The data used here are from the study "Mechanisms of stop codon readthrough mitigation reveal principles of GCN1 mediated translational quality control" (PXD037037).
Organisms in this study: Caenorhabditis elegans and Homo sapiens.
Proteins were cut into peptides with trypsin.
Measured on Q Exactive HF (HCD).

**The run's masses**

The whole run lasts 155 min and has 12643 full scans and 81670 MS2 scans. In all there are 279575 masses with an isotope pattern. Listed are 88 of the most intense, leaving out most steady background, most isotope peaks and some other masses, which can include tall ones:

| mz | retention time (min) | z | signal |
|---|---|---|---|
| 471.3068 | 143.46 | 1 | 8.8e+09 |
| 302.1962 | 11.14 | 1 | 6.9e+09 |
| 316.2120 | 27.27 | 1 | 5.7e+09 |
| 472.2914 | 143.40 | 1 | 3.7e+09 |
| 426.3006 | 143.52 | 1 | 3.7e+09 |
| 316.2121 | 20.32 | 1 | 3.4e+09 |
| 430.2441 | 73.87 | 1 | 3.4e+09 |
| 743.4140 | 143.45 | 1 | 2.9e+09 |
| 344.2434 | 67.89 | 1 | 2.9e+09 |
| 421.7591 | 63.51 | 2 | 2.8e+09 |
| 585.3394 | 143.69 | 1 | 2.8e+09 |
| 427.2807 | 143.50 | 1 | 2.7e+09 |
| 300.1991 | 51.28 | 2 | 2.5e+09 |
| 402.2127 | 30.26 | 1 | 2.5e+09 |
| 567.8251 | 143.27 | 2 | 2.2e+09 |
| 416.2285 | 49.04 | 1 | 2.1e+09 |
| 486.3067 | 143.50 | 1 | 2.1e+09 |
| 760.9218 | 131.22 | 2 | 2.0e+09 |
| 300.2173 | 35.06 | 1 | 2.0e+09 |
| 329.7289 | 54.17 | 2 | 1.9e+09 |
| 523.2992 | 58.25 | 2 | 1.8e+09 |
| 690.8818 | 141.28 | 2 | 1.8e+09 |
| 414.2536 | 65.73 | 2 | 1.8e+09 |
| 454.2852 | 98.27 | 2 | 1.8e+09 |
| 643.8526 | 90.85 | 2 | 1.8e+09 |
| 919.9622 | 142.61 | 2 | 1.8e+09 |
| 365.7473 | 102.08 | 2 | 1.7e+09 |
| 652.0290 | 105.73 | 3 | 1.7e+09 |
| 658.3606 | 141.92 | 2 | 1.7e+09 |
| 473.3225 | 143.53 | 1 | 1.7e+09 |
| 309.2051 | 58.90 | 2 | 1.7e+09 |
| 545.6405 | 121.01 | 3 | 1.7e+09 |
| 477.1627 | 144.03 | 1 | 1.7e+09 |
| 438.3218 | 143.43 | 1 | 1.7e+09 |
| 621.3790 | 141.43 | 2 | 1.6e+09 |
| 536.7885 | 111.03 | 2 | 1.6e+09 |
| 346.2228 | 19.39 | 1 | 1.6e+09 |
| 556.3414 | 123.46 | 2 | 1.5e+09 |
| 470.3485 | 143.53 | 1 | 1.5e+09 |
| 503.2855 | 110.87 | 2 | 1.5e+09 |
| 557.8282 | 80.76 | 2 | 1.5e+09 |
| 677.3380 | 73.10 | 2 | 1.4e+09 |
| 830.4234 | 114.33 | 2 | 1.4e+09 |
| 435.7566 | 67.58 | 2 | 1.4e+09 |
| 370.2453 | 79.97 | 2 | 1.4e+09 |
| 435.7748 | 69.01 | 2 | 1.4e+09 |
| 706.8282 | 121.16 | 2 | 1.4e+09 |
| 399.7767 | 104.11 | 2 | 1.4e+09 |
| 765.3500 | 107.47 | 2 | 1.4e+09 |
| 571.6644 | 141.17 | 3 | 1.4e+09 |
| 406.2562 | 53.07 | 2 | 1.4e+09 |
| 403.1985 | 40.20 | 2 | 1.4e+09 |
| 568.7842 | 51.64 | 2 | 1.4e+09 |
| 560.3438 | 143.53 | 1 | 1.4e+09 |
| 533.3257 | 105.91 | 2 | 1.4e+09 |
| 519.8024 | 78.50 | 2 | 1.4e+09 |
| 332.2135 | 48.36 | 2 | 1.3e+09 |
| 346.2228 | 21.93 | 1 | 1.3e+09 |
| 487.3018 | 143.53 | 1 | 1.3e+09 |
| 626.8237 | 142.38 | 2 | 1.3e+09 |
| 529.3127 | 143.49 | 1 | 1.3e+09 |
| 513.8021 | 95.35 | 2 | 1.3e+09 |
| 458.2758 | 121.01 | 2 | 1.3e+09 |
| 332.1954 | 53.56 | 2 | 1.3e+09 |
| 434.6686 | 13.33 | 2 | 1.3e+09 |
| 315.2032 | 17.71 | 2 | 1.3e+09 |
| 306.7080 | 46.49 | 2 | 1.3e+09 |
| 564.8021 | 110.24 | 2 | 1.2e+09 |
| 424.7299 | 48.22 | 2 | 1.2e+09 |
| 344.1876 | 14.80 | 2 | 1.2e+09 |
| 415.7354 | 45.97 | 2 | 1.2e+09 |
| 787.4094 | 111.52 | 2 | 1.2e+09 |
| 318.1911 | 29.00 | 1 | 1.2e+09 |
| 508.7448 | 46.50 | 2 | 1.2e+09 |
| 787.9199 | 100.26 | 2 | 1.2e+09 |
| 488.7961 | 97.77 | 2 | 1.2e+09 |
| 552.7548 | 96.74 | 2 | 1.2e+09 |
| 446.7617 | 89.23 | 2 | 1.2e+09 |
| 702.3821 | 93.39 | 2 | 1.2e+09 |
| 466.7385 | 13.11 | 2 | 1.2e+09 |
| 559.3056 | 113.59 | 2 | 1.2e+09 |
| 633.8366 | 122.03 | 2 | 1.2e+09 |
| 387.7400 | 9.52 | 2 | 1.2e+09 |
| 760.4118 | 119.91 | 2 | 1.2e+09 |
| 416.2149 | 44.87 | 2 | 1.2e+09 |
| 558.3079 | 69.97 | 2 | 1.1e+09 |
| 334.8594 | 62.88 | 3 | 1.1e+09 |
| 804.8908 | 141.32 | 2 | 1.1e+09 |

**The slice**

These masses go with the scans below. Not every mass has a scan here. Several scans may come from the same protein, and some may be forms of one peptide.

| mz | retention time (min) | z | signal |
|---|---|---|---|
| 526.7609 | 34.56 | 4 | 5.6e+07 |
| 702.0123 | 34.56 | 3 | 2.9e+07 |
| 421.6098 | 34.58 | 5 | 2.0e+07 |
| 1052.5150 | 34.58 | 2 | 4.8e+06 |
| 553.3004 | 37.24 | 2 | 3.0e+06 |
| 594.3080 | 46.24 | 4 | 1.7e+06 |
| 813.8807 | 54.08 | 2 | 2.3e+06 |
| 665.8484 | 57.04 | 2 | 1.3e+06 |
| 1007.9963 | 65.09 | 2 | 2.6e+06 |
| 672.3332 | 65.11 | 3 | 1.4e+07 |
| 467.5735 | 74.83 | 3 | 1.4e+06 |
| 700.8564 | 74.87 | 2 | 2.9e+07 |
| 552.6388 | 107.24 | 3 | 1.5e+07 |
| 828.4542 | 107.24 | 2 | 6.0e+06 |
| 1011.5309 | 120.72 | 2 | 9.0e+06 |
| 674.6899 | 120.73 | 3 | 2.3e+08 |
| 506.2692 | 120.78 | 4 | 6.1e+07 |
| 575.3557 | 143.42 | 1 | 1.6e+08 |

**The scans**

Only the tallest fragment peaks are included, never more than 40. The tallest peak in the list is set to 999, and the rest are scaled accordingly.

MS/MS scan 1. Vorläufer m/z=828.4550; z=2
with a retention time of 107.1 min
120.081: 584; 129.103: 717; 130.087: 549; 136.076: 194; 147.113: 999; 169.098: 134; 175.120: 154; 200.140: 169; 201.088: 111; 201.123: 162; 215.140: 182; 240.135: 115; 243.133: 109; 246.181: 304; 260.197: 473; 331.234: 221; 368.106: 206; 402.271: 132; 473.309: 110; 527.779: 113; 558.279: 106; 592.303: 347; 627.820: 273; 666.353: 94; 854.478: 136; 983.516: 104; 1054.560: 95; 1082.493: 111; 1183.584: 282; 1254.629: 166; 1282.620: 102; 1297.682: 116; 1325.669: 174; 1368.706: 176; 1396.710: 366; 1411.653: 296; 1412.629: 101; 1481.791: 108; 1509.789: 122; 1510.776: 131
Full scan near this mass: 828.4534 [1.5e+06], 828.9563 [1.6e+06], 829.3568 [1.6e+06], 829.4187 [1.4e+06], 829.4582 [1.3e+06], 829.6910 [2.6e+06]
Labelled peaks: 147.11 is y1 +K | 260.20 is y2 +L | 331.23 is y3 +A | 402.27 is y4 +A | 473.31 is y5 +A | 243.13 is b2 +EI | 854.48 is b7 | 983.52 is b8 +E | 1054.56 is b9 +A | 527.78 is b9^2 | 1183.58 is b10 +E | 592.30 is b10^2 | 1254.63 is b11 +A | 627.82 is b11^2 | 1325.67 is b12 +A | 1396.71 is b13 +A | 1509.79 is b14 +L | 129.10 is y1-H2O | 130.09 is y1-NH3 | 215.14 is a2 | 1297.68 is a12 | 1368.71 is a13 | 1481.79 is a14 | 201.09 is internal EA
Plausible peptides:
  EIQVRLDEAEAAALK	very strong
Protein: Myosin-4 (unc-54, P02566)

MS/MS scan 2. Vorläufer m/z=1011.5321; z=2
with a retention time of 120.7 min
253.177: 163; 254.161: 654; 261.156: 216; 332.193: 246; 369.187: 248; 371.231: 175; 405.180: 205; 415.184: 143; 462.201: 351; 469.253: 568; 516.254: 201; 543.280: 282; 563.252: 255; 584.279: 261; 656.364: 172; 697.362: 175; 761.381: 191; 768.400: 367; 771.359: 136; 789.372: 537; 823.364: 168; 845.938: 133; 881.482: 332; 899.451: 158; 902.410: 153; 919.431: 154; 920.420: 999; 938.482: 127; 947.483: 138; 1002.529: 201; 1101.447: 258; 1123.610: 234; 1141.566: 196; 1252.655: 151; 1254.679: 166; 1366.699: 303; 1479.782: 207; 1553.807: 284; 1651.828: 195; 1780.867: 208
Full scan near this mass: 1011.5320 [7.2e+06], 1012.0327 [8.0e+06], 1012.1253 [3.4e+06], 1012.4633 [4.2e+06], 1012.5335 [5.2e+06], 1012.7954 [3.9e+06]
Labelled peaks: 261.16 is y2 +NK | 332.19 is y3 +A | 469.25 is y4 +H | 584.28 is y5 +D | 697.36 is y6 +L | 768.40 is y7 +A | 881.48 is y8 +I | 1123.61 is y10 +LE | 1252.66 is y11 +E | 1366.70 is y12 +N | 1479.78 is y13 +I | 1651.83 is y15 +GD | 1780.87 is y16 +E | 947.48 is y17^2 +L | 371.23 is b3 +KLE | 543.28 is b5 +GD | 656.36 is b6 +I | 899.45 is b8 +NE | 1141.57 is b10 +LE | 1553.81 is b14 | 845.94 is b15^2 +H | 938.48 is b17^2 +AN | 1002.53 is p-H2O^2 | 415.18 is internal LEGD
Plausible peptides:
  KLEGDINELEIALDHANK	very strong
Protein: Myosin-4 (unc-54, P02566)

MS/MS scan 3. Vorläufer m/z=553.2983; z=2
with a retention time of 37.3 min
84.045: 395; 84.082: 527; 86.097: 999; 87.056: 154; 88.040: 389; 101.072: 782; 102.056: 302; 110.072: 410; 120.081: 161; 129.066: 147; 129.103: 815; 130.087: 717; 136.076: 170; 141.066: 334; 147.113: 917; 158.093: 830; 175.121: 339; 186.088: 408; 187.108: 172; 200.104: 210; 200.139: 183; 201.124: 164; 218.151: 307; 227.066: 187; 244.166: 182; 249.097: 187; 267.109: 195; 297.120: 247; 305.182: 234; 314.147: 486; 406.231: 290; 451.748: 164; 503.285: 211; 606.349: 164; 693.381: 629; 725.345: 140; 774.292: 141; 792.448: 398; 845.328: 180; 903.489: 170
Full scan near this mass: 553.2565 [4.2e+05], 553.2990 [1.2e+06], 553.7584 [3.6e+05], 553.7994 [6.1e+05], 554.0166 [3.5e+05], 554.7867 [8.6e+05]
Labelled peaks: 147.11 is y1 +K | 218.15 is y2 +A | 305.18 is y3 +S | 406.23 is y4 +T | 606.35 is y6 +SL | 693.38 is y7 +S | 792.45 is y8 +V | 186.09 is b2 +NA | 314.15 is b3 +Q | 129.10 is y1-H2O | 130.09 is y1-NH3 | 200.14 is y2-H2O | 201.12 is y2-NH3 | 903.49 is y9-NH3 | 451.75 is y9-H2O^2 | 297.12 is b3-NH3 | 87.06 is a1 | 158.09 is a2 | 187.11 is internal VS | 200.10 is internal AQ | 84.05 is immonium Q-NH3 | 84.08 is immonium K-NH3 | 86.10 is immonium L/I | 101.07 is immonium Q
Plausible peptides:
  NAQVSSLTSAK	very strong
Protein: Myosin-4 (unc-54, P02566)

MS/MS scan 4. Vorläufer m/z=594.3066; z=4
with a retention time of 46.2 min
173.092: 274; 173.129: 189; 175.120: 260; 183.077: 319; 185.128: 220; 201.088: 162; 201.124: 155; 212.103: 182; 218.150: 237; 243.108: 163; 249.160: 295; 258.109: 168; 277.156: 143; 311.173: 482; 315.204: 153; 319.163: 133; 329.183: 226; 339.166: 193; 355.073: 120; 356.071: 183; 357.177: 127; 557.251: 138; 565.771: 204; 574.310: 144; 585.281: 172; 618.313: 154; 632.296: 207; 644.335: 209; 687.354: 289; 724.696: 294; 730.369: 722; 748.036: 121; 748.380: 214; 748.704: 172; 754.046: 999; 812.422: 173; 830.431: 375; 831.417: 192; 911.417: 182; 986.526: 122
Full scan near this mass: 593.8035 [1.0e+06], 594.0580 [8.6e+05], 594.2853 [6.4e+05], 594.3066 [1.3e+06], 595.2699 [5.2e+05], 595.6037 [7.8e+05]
Labelled peaks: 175.12 is y1 +R | 574.31 is y9^2 | 831.42 is y13^2 | 644.34 is y15^3 +LR | 687.35 is y16^3 +E | 730.37 is y17^3 +E | 754.05 is y18^3 +A | 185.13 is b2 +LA
Plausible peptides:
  LAEELRQEQEHSQHVDRLR with an M+1 precursor	moderate
Protein: Myosin-4 (unc-54, P02566), if the peptide is right

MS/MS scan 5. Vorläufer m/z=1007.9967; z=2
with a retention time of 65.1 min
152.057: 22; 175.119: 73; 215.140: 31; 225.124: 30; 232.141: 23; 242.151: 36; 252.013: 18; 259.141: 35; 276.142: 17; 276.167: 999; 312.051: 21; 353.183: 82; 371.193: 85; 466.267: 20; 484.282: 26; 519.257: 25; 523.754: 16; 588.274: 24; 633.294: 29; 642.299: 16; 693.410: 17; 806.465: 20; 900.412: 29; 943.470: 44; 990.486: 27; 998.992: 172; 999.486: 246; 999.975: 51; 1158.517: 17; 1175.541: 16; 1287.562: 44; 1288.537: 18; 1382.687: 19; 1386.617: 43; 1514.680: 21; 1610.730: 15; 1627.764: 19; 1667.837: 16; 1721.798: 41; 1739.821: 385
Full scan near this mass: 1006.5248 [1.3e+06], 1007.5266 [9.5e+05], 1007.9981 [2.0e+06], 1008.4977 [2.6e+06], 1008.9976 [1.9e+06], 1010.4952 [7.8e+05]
Labelled peaks: 175.12 is y1 +R | 276.17 is y2 +T | 519.26 is y5 +GAD | 633.29 is y6 +N | 523.75 is y9^2 +EQR | 1175.54 is y10 +E | 588.27 is y10^2 | 943.47 is y16^2 | 371.19 is b3 +ELQ | 484.28 is b4 +L | 1382.69 is b11 | 1739.82 is b15 | 259.14 is y2-NH3 | 1158.52 is y10-NH3 | 1287.56 is y11-NH3 | 1386.62 is y12-NH3 | 1514.68 is y13-NH3 | 1627.76 is y14-NH3 | 225.12 is b2-H2O | 353.18 is b3-H2O | 466.27 is b4-H2O | 1721.80 is b15-H2O | 215.14 is a2 | 998.99 is p-H2O^2 | 999.49 is p-NH3^2 | 242.15 is internal LQ
Plausible peptides:
  ELQLQVEEEQRNGADTR	very strong
Protein: Myosin-4 (unc-54, P02566)

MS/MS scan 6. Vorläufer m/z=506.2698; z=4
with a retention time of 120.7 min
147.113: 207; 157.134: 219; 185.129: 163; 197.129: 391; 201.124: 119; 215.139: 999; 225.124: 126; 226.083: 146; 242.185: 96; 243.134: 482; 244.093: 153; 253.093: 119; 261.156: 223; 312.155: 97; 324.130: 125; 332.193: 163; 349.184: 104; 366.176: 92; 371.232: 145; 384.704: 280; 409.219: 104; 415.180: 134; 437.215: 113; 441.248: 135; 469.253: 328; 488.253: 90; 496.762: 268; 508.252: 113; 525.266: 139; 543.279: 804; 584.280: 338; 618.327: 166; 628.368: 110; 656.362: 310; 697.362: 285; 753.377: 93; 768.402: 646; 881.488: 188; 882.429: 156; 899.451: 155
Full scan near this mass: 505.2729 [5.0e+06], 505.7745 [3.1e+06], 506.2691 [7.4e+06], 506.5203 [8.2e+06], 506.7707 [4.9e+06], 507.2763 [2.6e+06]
Same neutral mass as scan 2, at another charge and at about the same time. Shared peaks include that scan's b8, y2, y3, y4, y5, y6, y7 and y8.
Labelled peaks: 147.11 is y1 +K | 261.16 is y2 +N | 332.19 is y3 +A | 469.25 is y4 +H | 584.28 is y5 +D | 697.36 is y6 +L | 349.18 is y6^2 | 768.40 is y7 +A | 384.70 is y7^2 | 881.49 is y8 +I | 441.25 is y8^2 | 242.19 is b2 +KL | 371.23 is b3 +E | 543.28 is b5 +GD | 656.36 is b6 +I | 899.45 is b8 +NE | 496.76 is y9-H2O^2 | 525.27 is b5-H2O | 753.38 is b7-NH3 | 882.43 is b8-NH3 | 628.37 is a6 | 157.13 is internal IA-CO | 185.13 is internal IA | 215.14 is internal LE-CO | 225.12 is internal LE-H2O | 226.08 is internal NE-H2O | 243.13 is internal LE | 244.09 is internal NE | 253.09 is internal DH | 324.13 is internal DHA | 366.18 is internal LDH | 415.18 is internal LEGD | 437.22 is internal ALDH
Plausible peptides:
  KLEGDINELEIALDHANK	very strong
Protein: Myosin-4 (unc-54, P02566)

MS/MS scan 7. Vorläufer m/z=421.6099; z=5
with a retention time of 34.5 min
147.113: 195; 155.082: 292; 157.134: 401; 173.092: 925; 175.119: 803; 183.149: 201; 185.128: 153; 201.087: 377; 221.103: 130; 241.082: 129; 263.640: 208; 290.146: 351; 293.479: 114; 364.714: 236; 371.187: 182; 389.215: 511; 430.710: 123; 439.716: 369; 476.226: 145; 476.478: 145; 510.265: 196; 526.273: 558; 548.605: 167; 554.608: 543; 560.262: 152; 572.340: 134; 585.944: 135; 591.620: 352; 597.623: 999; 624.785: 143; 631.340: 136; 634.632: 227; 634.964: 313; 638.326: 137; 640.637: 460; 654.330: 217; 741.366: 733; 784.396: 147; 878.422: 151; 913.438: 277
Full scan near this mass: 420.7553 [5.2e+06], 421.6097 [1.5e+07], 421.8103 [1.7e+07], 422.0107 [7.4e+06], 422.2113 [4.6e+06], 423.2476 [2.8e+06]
Labelled peaks: 175.12 is y1 +R | 290.15 is y2 +D | 389.22 is y3 +V | 526.27 is y4 +H | 263.64 is y4^2 | 654.33 is y5 +Q | 741.37 is y6 +S | 371.19 is y6^2 | 878.42 is y7 +H | 439.72 is y7^2 | 293.48 is y7^3 | 554.61 is y13^3 | 597.62 is y14^3 +E | 640.64 is y15^3 +E | 185.13 is b2 +LA | 430.71 is y7-H2O^2 | 157.13 is a2 | 173.09 is internal AE-CO | 201.09 is internal AE
Plausible peptides:
  LAEELRQEQEHSQHVDR	very strong
Protein: Myosin-4 (unc-54, P02566)

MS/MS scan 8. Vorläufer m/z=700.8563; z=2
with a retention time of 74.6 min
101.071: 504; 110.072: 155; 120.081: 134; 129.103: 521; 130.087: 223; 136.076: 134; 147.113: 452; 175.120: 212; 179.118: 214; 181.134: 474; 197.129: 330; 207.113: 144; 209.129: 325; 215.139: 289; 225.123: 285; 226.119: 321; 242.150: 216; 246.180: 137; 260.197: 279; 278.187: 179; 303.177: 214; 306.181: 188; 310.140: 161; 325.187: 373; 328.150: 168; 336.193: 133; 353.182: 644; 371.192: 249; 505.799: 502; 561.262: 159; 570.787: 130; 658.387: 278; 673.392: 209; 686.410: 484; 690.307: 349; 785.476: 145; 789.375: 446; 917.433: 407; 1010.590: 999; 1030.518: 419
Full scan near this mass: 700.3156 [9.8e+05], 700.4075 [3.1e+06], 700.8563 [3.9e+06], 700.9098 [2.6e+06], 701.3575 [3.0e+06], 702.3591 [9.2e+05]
Compared with scan 5, the neutral mass is about 614.28 Da lighter. Shared peaks include that scan's b3 and y1. Moved by the same mass: scan 5's y10 to 561.26 (y4 here).
Labelled peaks: 175.12 is y1 +R | 303.18 is y2 +Q | 561.26 is y4 +EE | 690.31 is y5 +E | 789.38 is y6 +V | 917.43 is y7 +Q | 1030.52 is y8 +L | 371.19 is b3 +ELQ | 570.79 is y9-H2O^2 | 225.12 is b2-H2O | 353.18 is b3-H2O | 215.14 is a2 | 101.07 is immonium Q
Plausible peptides:
  ELQLQVEEEQR	very strong
Protein: Myosin-4 (unc-54, P02566)

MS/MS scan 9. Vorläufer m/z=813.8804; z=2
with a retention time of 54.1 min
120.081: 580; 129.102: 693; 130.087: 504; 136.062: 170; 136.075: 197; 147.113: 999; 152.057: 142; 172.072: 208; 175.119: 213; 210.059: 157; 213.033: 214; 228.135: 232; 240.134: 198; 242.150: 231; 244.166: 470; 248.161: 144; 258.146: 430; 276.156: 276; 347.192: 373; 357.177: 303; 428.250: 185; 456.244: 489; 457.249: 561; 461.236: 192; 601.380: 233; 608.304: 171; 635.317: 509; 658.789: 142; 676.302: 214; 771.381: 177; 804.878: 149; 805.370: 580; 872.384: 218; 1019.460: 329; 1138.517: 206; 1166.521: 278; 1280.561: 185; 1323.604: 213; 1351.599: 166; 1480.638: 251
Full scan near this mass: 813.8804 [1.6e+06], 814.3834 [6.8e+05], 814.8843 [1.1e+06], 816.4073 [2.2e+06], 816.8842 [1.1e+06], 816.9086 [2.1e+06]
Labelled peaks: 147.11 is y1 +K | 276.16 is y2 +E | 347.19 is y3 +A | 461.24 is y4 +N | 608.30 is y5 +F | 635.32 is y10^2 | 172.07 is b2 +NG | 872.38 is b8 | 1019.46 is b9 +F | 1166.52 is b10 +F | 1280.56 is b11 +N | 1351.60 is b12 +A | 676.30 is b12^2 | 1480.64 is b13 +E | 129.10 is y1-H2O | 130.09 is y1-NH3 | 258.15 is y2-H2O | 1323.60 is a12 | 804.88 is p-H2O^2 | 805.37 is p-NH3^2 | 120.08 is immonium F
Plausible peptides:
  NGADTREQFFNAEK	very strong
Protein: Myosin-4 (unc-54, P02566)

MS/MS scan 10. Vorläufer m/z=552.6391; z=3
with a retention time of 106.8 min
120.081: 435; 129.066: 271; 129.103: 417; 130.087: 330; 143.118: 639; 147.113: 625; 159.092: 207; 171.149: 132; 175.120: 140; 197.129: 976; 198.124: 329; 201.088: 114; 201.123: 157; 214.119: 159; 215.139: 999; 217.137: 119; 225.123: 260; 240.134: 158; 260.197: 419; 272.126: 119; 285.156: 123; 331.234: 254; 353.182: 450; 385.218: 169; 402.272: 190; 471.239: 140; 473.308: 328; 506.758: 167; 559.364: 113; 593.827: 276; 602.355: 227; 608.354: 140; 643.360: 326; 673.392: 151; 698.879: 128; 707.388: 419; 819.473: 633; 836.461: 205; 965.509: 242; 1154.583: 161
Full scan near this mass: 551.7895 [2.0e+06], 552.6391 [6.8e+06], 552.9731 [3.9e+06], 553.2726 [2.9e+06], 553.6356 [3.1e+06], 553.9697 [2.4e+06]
The same neutral mass as scan 1, at another charge and at about the same time. The peaks in common include scan 1's y1, y2, y3, y4 and y5.
Labelled peaks: 147.11 is y1 +K | 260.20 is y2 +L | 331.23 is y3 +A | 402.27 is y4 +A | 473.31 is y5 +A | 602.36 is y6 +E | 673.39 is y7 +A | 593.83 is y11^2 | 643.36 is y12^2 +V | 707.39 is y13^2 +Q | 129.10 is y1-H2O | 130.09 is y1-NH3 | 698.88 is y13-NH3^2 | 225.12 is b2-H2O | 353.18 is b3-H2O | 608.35 is b5-H2O | 836.46 is b7-H2O | 965.51 is b8-H2O | 215.14 is a2 | 201.09 is internal EA | 214.12 is internal AAA | 272.13 is internal AEA | 385.22 is internal RLD
Plausible peptides:
  EIQVRLDEAEAAALK	very strong
Protein: Myosin-4 (unc-54, P02566)

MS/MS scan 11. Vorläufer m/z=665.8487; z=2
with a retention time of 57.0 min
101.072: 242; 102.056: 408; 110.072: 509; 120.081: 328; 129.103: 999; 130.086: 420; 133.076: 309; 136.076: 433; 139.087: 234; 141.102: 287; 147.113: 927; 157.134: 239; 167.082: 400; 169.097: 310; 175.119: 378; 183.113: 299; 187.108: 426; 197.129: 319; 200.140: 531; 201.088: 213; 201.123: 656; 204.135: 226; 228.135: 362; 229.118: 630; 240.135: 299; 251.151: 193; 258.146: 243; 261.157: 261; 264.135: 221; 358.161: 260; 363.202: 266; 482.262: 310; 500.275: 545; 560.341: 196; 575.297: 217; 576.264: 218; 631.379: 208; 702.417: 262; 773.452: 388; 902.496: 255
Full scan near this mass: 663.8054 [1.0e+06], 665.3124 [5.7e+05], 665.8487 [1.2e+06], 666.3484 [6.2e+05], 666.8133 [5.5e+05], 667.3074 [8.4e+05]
Labelled peaks: 147.11 is y1 +K | 204.14 is y2 +G | 261.16 is y3 +G | 560.34 is y5 +LK[+58.0055] | 631.38 is y6 +A | 702.42 is y7 +A | 773.45 is y8 +A | 902.50 is y9 +E | 229.12 is b2 +LD | 358.16 is b3 +E | 129.10 is y1-H2O | 130.09 is y1-NH3 | 187.11 is y2-NH3 | 201.12 is a2 | 102.06 is immonium E
Plausible peptides:
  LDEAEAAALK[+58.0055]GGK	moderate
Protein: Myosin-4 (unc-54, P02566), if the peptide is right

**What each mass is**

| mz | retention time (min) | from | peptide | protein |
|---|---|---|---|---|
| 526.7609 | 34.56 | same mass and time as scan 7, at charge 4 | LAEELRQEQEHSQHVDR | unc-54 |
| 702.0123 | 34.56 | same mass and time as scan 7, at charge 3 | LAEELRQEQEHSQHVDR | unc-54 |
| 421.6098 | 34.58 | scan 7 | LAEELRQEQEHSQHVDR | unc-54 |
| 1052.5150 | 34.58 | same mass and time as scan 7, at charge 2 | LAEELRQEQEHSQHVDR | unc-54 |
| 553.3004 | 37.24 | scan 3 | NAQVSSLTSAK | unc-54 |
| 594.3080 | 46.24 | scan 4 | LAEELRQEQEHSQHVDRLR with an M+1 precursor (uncertain) | unc-54, if the peptide is right |
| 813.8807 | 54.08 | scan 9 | NGADTREQFFNAEK | unc-54 |
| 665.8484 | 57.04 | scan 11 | LDEAEAAALK[+58.0055]GGK (uncertain) | unc-54, if the peptide is right |
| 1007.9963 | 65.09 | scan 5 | ELQLQVEEEQRNGADTR | unc-54 |
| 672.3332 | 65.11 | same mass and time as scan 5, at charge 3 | ELQLQVEEEQRNGADTR | unc-54 |
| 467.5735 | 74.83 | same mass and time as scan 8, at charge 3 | ELQLQVEEEQR | unc-54 |
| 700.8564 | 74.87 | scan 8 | ELQLQVEEEQR | unc-54 |
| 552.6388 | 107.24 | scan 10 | EIQVRLDEAEAAALK | unc-54 |
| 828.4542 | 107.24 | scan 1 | EIQVRLDEAEAAALK | unc-54 |
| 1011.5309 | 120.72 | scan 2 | KLEGDINELEIALDHANK | unc-54 |
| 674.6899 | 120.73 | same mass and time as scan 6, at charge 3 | KLEGDINELEIALDHANK | unc-54 |
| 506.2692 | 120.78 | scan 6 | KLEGDINELEIALDHANK | unc-54 |
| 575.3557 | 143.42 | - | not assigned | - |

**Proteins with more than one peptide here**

- Scans 1, 2, 3, 5, 6, 7, 8, 9 and 10: 7 peptides of Myosin-4 (unc-54, P02566). These scans cover residues 1626-1643, 1661-1685, 1726-1736, 1774-1790 and 1801-1815 of its 1963 residues. Scans 4 and 11 may belong here too.